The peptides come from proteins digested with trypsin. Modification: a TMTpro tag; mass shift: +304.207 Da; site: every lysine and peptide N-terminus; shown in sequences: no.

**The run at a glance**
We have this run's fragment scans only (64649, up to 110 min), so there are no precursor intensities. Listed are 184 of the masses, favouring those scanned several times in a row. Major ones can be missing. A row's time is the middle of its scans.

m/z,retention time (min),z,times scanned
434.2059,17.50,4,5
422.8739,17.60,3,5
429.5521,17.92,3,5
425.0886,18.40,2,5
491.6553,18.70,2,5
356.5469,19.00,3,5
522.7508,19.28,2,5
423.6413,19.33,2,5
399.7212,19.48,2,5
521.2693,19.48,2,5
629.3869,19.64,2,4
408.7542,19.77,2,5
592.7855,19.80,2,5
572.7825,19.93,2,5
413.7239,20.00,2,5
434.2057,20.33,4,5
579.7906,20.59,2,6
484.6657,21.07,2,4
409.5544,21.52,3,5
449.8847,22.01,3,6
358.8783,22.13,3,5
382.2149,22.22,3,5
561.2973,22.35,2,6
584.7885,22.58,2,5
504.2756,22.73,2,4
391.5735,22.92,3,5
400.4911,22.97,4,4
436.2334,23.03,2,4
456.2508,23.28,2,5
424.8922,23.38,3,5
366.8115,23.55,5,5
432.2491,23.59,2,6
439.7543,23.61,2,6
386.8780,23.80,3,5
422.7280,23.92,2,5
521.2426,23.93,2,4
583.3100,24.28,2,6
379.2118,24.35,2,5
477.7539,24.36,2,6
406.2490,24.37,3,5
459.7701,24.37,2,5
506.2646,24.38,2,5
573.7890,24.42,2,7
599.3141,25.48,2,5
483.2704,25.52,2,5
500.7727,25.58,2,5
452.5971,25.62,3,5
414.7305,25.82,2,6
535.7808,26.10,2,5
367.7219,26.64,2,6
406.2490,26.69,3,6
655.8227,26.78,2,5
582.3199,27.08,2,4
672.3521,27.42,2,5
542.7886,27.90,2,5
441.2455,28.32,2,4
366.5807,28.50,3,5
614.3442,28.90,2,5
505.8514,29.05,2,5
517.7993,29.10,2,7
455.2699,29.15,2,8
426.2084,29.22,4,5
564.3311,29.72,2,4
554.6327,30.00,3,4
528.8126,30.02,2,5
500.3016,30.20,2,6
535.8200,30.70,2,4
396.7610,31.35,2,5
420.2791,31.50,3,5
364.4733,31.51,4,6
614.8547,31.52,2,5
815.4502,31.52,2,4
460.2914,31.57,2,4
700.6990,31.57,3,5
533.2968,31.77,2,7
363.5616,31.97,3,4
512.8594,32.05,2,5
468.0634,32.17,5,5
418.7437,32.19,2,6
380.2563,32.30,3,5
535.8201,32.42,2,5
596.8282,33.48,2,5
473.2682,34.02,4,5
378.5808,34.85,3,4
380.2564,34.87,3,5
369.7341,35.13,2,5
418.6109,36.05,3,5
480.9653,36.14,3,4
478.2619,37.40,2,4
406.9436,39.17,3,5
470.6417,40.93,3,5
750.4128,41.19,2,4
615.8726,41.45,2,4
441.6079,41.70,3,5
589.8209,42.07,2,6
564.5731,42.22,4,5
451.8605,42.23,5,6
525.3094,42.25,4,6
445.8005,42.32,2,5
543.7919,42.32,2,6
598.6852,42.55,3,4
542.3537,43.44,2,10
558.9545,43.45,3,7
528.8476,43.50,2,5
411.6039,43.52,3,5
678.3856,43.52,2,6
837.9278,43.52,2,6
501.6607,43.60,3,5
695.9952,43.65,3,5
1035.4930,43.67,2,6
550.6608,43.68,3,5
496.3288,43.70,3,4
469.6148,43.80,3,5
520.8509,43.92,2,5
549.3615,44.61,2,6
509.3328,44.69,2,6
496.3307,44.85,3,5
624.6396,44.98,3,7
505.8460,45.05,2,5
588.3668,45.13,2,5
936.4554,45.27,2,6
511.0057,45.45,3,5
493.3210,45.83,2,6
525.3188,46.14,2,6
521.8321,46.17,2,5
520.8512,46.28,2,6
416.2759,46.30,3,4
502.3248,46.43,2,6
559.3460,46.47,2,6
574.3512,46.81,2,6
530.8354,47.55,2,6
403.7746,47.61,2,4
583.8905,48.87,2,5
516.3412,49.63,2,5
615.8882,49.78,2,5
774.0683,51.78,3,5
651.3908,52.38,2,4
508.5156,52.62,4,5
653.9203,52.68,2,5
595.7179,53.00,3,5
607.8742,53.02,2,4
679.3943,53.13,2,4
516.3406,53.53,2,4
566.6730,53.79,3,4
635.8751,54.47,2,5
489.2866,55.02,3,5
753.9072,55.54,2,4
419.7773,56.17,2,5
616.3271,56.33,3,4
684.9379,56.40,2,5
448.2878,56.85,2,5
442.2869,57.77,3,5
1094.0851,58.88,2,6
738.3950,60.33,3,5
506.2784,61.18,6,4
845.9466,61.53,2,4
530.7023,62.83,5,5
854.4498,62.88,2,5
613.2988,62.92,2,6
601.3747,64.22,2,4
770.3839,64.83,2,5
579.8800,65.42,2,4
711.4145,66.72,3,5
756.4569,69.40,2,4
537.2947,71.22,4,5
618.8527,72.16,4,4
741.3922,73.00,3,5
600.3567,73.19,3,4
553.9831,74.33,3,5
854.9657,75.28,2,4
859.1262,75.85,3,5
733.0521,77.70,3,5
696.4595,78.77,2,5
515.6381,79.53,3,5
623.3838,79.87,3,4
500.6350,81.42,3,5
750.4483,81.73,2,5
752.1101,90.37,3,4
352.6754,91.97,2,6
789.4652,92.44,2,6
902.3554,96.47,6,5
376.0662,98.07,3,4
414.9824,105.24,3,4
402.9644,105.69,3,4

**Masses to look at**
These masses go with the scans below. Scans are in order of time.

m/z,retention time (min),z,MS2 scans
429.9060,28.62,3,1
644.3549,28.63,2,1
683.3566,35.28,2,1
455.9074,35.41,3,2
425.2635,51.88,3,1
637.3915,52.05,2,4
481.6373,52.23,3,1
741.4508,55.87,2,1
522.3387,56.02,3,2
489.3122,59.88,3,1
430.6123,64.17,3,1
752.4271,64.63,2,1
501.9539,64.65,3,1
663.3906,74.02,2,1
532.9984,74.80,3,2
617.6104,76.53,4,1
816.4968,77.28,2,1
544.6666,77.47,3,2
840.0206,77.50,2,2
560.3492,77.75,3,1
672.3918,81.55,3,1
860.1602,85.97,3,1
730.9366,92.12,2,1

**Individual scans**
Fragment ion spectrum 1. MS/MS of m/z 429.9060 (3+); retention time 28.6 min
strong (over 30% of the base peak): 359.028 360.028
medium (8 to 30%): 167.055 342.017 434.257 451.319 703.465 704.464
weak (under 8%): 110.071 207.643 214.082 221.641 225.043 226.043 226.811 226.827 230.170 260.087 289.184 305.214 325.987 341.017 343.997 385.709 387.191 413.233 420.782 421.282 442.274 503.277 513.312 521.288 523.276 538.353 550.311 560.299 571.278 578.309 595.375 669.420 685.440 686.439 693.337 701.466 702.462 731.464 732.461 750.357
Identified fragments: y1 451.32, y2 538.35, y3 595.38, b1 434.26, b2 521.29, b3 578.31, b4 693.34, b5 750.36, y3-H2O++ 289.18, b2-H2O 503.28, b3-H2O 560.30, a3 550.31, tag ion 305.21
Match: ESGDGSK - 99%

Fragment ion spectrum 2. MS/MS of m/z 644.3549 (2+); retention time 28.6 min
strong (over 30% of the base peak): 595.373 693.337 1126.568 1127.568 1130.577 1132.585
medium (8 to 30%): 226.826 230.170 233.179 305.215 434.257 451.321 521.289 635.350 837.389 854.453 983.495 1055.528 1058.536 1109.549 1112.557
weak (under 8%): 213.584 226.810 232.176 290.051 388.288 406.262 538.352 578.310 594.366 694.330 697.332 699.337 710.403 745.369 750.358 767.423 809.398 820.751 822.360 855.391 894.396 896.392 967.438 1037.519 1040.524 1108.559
The same neutral mass as scan 1, at another charge and at about the same time. Recurring here: that scan's b1, b2, b3, b4, b5, y1, y2 and y3.
Identified fragments: y1 451.32, y2 538.35, y3 595.37, y4 710.40, y5 767.42, y6 854.45, b1 434.26, b2 521.29, b3 578.31, b4 693.34, b5 750.36, b6 837.39, a1 406.26, a6 809.40, precursor-H2O++ 635.35, tag ion 305.22
Match: ESGDGSK - 99%

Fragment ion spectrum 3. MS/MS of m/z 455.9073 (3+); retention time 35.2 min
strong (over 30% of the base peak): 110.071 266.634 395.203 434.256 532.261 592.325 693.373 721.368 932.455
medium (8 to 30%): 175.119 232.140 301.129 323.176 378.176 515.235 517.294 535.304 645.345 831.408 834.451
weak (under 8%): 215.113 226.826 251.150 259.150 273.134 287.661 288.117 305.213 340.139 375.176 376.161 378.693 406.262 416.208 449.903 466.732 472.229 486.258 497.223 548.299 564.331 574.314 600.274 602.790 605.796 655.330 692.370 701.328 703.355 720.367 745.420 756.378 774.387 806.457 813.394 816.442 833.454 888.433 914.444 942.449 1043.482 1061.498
Identified fragments: y1 175.12, y2 232.14, y3 395.20, y4 532.26, y4++ 266.63, y5 645.35, y5++ 323.18, y6 774.39, y7 831.41, y7++ 416.21, y8 932.46, y8++ 466.73, b1 434.26, b2 535.30, b3 592.33, b4 721.37, b5 834.45, b6++ 486.26, y2-NH3 215.11, y3-NH3 378.18, y4-NH3 515.24, y6-H2O 756.38, y6-H2O++ 378.69, y7-H2O 813.39, y8-H2O 914.44, b2-H2O 517.29, b3-H2O 574.31, b4-H2O 703.36, b5-H2O 816.44, a1 406.26, a3 564.33, a4 693.37, a5 806.46, precursor-H2O+++ 449.90, internal IH 251.15, internal HY-CO 273.13, internal TGE 288.12, internal HY 301.13, imm H 110.07, tag ion 305.21
Match: ETGEIHYGR - 99%

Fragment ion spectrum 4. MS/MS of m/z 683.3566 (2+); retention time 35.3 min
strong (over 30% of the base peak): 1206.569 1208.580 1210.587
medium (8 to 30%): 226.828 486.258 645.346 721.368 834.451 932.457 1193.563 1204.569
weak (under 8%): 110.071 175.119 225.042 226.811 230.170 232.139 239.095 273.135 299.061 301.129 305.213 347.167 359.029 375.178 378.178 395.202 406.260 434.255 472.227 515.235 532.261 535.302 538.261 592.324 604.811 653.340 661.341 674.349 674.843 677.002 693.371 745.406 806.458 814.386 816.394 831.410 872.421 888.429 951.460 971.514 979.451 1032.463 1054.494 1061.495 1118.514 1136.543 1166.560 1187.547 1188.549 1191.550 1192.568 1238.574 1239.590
The same neutral mass as scan 3, in a different charge state and at about the same time. The peaks in common include scan 3's b6++, y1, y2, y3, y4, y5, y7 and y8.
Identified fragments: y1 175.12, y2 232.14, y3 395.20, y4 532.26, y5 645.35, y7 831.41, y8 932.46, b1 434.26, b2 535.30, b3 592.32, b4 721.37, b5 834.45, b6 971.51, b6++ 486.26, y3-NH3 378.18, y4-NH3 515.24, y7-NH3 814.39, a1 406.26, a4 693.37, a5 806.46, precursor-H2O++ 674.35, precursor-NH3++ 674.84, imm H 110.07, tag ion 305.21
Match: ETGEIHYGR - 99%

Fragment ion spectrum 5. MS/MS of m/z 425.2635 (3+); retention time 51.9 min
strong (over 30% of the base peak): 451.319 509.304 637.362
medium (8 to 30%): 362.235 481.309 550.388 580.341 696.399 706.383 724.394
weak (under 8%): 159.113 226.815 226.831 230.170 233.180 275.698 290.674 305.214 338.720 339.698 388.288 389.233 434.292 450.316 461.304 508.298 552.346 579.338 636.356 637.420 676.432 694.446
Identified fragments: y1 451.32, y2 550.39, y2++ 275.70, y3 637.42, y4 694.45, b1 362.24, b2 509.30, b3 580.34, b4 637.36, b5 724.39, y1-NH3 434.29, y4-H2O 676.43, y4-H2O++ 338.72, b5-H2O 706.38, a2 481.31, a3 552.35, a5 696.40, tag ion 305.21
Match: GFAGSVK - 99%

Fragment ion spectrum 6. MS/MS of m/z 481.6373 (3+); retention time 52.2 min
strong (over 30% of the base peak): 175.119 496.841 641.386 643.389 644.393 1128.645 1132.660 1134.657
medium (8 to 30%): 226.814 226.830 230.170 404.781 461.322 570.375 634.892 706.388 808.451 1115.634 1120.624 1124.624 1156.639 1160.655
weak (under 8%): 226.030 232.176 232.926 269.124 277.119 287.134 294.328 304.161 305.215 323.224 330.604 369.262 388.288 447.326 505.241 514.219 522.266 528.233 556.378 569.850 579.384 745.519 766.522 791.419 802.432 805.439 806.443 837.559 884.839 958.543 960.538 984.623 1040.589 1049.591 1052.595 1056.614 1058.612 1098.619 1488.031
Identified fragments: y1 175.12, y2 304.16, y4 522.27, y6 706.39, b1++ 369.26, b2++ 404.78, b3++ 461.32, b4++ 496.84, b5++ 570.38, b6++ 634.89, y2-NH3 287.13, y4-NH3 505.24, tag ion 305.22
Match: KALAFER - 99%

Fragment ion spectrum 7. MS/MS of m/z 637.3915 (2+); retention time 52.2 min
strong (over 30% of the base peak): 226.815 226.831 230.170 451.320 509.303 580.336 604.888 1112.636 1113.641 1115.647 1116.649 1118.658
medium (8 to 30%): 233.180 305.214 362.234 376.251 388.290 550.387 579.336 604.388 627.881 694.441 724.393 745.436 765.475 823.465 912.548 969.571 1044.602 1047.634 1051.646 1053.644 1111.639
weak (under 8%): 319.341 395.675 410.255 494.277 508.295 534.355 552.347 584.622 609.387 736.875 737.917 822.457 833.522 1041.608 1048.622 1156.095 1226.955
Same neutral mass as scan 5, at another charge and at about the same time. The peaks in common include scan 5's b1, b2, b3, b5, y1, y2 and y4.
Identified fragments: y1 451.32, y2 550.39, y4 694.44, y5 765.48, y6 912.55, b1 362.23, b2 509.30, b3 580.34, b5 724.39, b6 823.47, a3 552.35, tag ion 305.21
Match: GFAGSVK - 98%

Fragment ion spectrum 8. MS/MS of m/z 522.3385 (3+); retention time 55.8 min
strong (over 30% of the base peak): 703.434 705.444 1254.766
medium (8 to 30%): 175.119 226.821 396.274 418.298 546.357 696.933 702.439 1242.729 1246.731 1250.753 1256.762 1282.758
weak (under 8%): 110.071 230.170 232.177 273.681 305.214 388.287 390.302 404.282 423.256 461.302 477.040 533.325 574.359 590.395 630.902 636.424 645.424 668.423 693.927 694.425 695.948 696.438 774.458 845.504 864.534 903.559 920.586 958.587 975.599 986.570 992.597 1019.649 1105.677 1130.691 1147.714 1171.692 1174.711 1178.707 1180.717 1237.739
Identified fragments: y1 175.12, y4++ 396.27, y5 920.59, y6 1019.65, y7 1147.71, y7++ 574.36, b1 418.30, b2 546.36, b3 645.42, b5 845.50, b6 958.59, b7++ 695.95, y2-NH3 590.40, y5-NH3 903.56, y7-NH3 1130.69, a1 390.30, tag ion 305.21
Match: LQVEAIKR - 99%

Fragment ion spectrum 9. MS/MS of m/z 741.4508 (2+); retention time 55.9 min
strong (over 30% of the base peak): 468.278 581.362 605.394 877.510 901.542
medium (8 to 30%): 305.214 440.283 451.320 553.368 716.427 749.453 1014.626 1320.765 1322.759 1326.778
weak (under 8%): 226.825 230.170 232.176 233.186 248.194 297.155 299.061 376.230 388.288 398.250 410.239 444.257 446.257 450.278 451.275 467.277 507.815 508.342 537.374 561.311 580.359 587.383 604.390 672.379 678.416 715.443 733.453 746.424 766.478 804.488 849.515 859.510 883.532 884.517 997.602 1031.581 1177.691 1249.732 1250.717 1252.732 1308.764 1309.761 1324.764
Identified fragments: y1 451.32, y2 508.34, y3 605.39, y4 733.45, y5 804.49, y6 901.54, y6++ 451.28, y7 1014.63, y7++ 507.82, b1 468.28, b2 581.36, b3 678.42, b4 749.45, b5 877.51, b7 1031.58, y3-H2O 587.38, y4-H2O 715.44, y4-NH3 716.43, y6-NH3 884.52, y7-NH3 997.60, a1 440.28, a2 553.37, a5 849.52, internal PAQ 297.16, internal LPAQ 410.24, tag ion 305.21
Match: YLPAQPGK - 99%

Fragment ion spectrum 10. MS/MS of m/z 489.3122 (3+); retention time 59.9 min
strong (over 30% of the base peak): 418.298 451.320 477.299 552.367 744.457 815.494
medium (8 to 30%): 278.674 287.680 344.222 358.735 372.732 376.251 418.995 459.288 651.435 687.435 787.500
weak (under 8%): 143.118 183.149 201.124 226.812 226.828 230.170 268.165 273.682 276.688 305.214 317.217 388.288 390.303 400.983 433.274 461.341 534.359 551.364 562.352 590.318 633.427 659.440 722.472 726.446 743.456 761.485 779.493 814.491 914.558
Identified fragments: y1 451.32, y2 552.37, y2++ 276.69, y3 651.44, y4 722.47, y5 779.49, b1 376.25, b2 477.30, b4 687.44, b5 744.46, b6 815.49, b7 914.56, y2-H2O 534.36, y3-H2O 633.43, y3-H2O++ 317.22, y5-H2O 761.49, b2-H2O 459.29, b5-H2O 726.45, a4 659.44, a6 787.50, internal VT 201.12, internal PLG 268.17, tag ion 305.21
Match: ATPLGAVTK - 99%

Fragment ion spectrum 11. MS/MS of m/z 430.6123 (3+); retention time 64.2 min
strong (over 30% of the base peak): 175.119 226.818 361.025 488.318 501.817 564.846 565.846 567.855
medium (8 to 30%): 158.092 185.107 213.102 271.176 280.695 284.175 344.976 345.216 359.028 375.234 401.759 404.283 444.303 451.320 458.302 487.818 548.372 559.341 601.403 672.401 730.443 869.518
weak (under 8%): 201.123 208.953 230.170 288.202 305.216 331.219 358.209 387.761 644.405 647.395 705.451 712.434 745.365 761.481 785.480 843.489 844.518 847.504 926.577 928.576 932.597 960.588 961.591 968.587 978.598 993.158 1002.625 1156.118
Identified fragments: y1 175.12, y2 288.20, y3 375.23, y4 488.32, y5 601.40, y6 730.44, b1 404.28, b2++ 280.70, b3++ 345.22, b4++ 401.76, b5++ 458.30, b6 1002.63, b6++ 501.82, y1-NH3 158.09, y2-NH3 271.18, y3-NH3 358.21, y6-H2O 712.43, y7-NH3 869.52, b3-NH3 672.40, b4-NH3 785.48, tag ion 305.22
Match: VREILSLR - 99%

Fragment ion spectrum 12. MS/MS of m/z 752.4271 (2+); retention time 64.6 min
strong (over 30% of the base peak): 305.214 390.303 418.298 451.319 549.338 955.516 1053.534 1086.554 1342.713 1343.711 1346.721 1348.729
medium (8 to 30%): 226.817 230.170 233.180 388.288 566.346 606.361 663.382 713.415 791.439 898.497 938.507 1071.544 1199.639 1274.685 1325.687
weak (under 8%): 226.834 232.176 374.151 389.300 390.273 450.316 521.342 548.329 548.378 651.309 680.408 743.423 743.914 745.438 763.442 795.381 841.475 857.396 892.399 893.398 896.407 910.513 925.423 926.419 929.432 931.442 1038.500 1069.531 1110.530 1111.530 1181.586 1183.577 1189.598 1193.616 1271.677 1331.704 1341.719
Identified fragments: y1 451.32, y2 566.35, y3 713.42, y4 841.48, y5 898.50, y6 955.52, y7 1086.55, b1 418.30, b2 549.34, b3 606.36, b4 663.38, b5 791.44, b6 938.51, b7 1053.53, y7-NH3 1069.53, a1 390.30, a2 521.34, a5 763.44, a6 910.51, precursor-H2O++ 743.42, precursor-NH3++ 743.91, internal MGGQ 374.15, tag ion 305.21
Match: IMGGQFDK - 99%

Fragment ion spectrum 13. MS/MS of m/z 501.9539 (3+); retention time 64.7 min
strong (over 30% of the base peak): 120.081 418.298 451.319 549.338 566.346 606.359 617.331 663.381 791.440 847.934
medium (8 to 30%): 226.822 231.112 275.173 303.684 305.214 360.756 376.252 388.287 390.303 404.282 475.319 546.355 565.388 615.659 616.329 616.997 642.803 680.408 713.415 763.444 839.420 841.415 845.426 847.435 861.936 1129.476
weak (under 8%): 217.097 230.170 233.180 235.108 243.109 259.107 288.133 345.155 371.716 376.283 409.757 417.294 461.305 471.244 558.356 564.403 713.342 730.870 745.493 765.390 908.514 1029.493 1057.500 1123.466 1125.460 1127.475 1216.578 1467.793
Same neutral mass as scan 12, at another charge and at about the same time. The peaks in common include that scan's b1, b2, b3, b4, b5, y1, y2 and y3.
Identified fragments: y1 451.32, y2 566.35, y3 713.42, b1 418.30, b2 549.34, b3 606.36, b4 663.38, b5 791.44, a1 390.30, a5 763.44, internal GGQ 243.11, imm F 120.08, tag ion 305.21
Match: IMGGQFDK - 99%

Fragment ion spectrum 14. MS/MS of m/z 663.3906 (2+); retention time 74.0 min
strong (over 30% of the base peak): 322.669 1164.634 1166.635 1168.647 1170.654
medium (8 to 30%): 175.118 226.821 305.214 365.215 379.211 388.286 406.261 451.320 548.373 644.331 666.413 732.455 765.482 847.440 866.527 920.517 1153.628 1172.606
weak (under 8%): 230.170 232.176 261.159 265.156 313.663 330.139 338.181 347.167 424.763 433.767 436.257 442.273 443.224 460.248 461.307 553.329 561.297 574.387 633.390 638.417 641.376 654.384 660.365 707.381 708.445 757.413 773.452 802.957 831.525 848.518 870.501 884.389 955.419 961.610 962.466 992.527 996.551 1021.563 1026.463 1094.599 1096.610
Identified fragments: y1 175.12, y3 347.17, y4 460.25, y5 561.30, y6 660.37, y7 773.45, y8 920.52, b1 406.26, b2 553.33, b3 666.41, b4 765.48, b5 866.53, y3-NH3 330.14, y4-NH3 443.22, b5-H2O 848.52, b6-H2O 961.61, a3 638.42, precursor-H2O++ 654.38, tag ion 305.21
Match: TFLVTIGDR - 99%
Further peaks fit a co-eluting peptide: ASLGVVMAAGGYPGDYR (3+, m/z 663.35): y2 338.18, b4 633.39, b5 732.46, b6 831.53, y8 884.39, y9 955.42, y10 1026.46

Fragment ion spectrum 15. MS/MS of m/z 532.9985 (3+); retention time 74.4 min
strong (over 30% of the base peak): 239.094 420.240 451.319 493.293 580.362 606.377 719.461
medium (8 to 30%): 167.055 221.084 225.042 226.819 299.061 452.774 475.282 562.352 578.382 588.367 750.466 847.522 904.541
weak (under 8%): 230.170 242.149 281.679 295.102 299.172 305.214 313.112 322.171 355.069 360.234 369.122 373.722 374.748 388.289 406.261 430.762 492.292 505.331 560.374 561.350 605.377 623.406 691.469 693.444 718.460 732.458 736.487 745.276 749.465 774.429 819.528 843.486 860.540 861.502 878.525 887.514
Identified fragments: y1 451.32, y2 580.36, y3 693.44, y4 750.47, y5 878.53, b1 406.26, b2 493.29, b3 606.38, b4 719.46, b5 847.52, b6 904.54, y2-H2O 562.35, y2-H2O++ 281.68, y4-H2O 732.46, y5-NH3 861.50, y5-H2O++ 430.76, b2-H2O 475.28, b3-H2O 588.37, b6-NH3 887.51, a3 578.38, a4 691.47, a5 819.53, internal LQ 242.15, internal LQG 299.17, tag ion 305.21
Match: TSILQGLEK - 99%

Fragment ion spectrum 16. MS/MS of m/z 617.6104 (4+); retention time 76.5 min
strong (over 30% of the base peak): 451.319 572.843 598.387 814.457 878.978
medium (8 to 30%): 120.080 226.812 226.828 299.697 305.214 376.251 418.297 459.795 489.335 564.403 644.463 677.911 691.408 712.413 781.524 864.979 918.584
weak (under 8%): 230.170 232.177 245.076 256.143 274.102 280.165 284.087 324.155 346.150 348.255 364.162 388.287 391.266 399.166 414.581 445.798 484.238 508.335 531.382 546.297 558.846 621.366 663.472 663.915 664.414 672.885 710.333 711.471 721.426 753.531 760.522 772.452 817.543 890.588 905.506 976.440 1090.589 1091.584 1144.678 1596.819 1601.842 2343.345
Identified fragments: y1 451.32, y2 598.39, y2++ 299.70, y3 711.47, b1 418.30, b2 531.38, b3 644.46, b4 781.52, b4++ 391.27, b5 918.58, b5++ 459.80, b7 1144.68, b7++ 572.84, b8++ 621.37, b8+++ 414.58, b9++ 677.91, b10++ 721.43, b12++ 814.46, b13++ 878.98, a4 753.53, a5 890.59, internal DE 245.08, internal SAD 274.10, internal PEP 324.16, internal HPE-H2O 346.15, internal HPE 364.16, internal PISAD 484.24, imm F 120.08, tag ion 305.21
Match: ILLHHPEPISADEIFK - 99%

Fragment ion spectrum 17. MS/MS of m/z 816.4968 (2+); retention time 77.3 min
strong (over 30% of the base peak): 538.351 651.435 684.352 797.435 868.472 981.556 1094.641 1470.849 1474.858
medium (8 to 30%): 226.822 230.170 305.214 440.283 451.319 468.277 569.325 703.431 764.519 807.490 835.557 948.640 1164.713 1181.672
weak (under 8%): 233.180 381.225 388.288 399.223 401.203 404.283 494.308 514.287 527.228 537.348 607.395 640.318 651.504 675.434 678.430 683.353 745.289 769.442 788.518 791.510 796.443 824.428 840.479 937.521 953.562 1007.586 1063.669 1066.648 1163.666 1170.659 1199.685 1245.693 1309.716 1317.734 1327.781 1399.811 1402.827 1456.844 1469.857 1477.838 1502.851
Identified fragments: y1 451.32, y2 538.35, y3 651.44, y4 764.52, y5 835.56, y6 948.64, y7 1063.67, y8 1164.71, b1 468.28, b2 569.33, b3 684.35, b4 797.44, b5 868.47, b6 981.56, b7 1094.64, b8 1181.67, b8-H2O 1163.67, a1 440.28, a4 769.44, a5 840.48, a6 953.56, a7 1066.65, precursor-H2O++ 807.49, internal TDIA 401.20, tag ion 305.21
Match: YTDIALLSK - 99%

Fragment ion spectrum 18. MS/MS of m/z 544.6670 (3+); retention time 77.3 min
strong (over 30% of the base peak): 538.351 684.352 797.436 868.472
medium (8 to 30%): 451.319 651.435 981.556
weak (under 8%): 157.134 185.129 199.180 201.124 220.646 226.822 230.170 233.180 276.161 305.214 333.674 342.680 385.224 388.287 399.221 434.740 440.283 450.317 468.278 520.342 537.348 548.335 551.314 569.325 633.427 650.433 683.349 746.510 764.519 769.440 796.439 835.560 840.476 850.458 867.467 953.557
The same neutral mass as scan 17, at another charge and at about the same time. Recurring here: scan 17's b4, b5, b6, y1, y2, y3, y4 and y5.
Identified fragments: y1 451.32, y2 538.35, y3 651.44, y4 764.52, y5 835.56, b1 468.28, b2 569.33, b3 684.35, b4 797.44, b5 868.47, b6 981.56, y2-H2O 520.34, y3-H2O 633.43, y4-H2O 746.51, b2-H2O 551.31, b5-H2O 850.46, a1 440.28, a4 769.44, a5 840.48, a6 953.56, internal IA-CO 157.13, internal IA 185.13, internal LS 201.12, tag ion 305.21
Match: YTDIALLSK - 99%

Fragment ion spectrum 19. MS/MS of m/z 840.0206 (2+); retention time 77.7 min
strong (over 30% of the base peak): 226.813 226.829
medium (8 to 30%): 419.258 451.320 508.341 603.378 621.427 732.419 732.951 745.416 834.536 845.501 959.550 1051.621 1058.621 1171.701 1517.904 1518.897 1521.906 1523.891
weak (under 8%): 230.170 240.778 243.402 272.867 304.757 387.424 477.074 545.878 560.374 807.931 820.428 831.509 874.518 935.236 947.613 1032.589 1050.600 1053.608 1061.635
Identified fragments: y1 451.32, y2 508.34, y3 621.43, y5 834.54, y6 947.61, b1 419.26, b3 603.38, b4 732.42, b5 845.50, b6 959.55, b7 1058.62, b8 1171.70, precursor-NH3++ 831.51
Match: NALEINVLGK - 99%

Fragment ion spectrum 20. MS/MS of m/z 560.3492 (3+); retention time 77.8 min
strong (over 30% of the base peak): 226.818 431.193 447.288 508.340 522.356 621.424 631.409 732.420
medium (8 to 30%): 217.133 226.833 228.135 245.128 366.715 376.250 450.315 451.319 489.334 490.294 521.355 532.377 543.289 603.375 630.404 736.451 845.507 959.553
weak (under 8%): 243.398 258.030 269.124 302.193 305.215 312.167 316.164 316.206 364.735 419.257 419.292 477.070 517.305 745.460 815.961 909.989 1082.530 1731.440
The same neutral mass as scan 19, at another charge and at about the same time. The peaks in common include scan 19's b1, b3, b4, b5, b6, y1, y2 and y3.
Identified fragments: y1 451.32, y2 508.34, y3 621.42, b1 419.26, b2 490.29, b3 603.38, b4 732.42, b5 845.51, b6 959.55, tag ion 305.22
Match: NALEINVLGK - 99%

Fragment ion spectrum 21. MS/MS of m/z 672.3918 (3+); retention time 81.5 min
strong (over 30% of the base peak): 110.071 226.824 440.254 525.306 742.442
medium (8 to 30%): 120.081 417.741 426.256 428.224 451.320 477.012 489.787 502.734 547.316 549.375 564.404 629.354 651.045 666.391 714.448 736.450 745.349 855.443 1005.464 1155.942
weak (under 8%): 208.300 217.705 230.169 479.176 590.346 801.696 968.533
Identified fragments: no assignments
Match: none found

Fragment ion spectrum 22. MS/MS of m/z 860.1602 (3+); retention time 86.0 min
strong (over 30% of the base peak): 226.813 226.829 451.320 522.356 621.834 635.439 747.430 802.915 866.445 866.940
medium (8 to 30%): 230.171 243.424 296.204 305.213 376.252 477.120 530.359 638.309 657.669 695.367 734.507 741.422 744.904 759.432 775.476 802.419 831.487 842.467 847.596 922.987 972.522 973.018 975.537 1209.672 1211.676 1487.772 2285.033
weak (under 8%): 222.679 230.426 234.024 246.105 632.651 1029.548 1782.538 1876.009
Identified fragments: no assignments
Match: no peptide assigned

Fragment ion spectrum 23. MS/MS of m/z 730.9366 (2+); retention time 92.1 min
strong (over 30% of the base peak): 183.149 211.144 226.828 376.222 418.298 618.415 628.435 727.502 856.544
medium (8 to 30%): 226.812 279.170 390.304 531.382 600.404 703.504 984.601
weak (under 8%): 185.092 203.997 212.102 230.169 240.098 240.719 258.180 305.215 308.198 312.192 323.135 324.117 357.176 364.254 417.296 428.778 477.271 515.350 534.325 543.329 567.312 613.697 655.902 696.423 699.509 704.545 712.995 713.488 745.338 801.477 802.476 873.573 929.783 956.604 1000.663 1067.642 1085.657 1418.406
Identified fragments: y2 279.17, y3 376.22, y4 477.27, b1 418.30, b2 515.35, b3 628.44, b4 727.50, b5 856.54, b6 984.60, b7 1085.66, b7-H2O 1067.64, a1 390.30, a4 699.51, a6 956.60, internal PI-CO 183.15, internal PI 211.14, internal TPL 312.19, internal VEQ 357.18, internal PIVEQ 567.31, tag ion 305.22
Match: LPIVEQTPLF - 99%

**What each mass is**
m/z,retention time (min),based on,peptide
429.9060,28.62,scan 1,ESGDGSK
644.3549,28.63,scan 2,ESGDGSK
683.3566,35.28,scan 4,ETGEIHYGR
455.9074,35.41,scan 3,ETGEIHYGR
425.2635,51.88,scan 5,GFAGSVK
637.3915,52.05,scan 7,GFAGSVK
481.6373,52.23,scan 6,KALAFER
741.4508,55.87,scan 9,YLPAQPGK
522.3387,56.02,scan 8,LQVEAIKR
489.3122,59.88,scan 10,ATPLGAVTK
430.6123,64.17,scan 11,VREILSLR
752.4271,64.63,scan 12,IMGGQFDK
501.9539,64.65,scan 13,IMGGQFDK
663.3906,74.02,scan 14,TFLVTIGDR
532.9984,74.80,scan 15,TSILQGLEK
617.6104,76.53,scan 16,ILLHHPEPISADEIFK
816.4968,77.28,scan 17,YTDIALLSK
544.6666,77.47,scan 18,YTDIALLSK
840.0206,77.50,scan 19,NALEINVLGK
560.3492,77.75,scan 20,NALEINVLGK
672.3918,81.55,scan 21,unlabelled
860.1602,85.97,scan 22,unlabelled
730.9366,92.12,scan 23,LPIVEQTPLF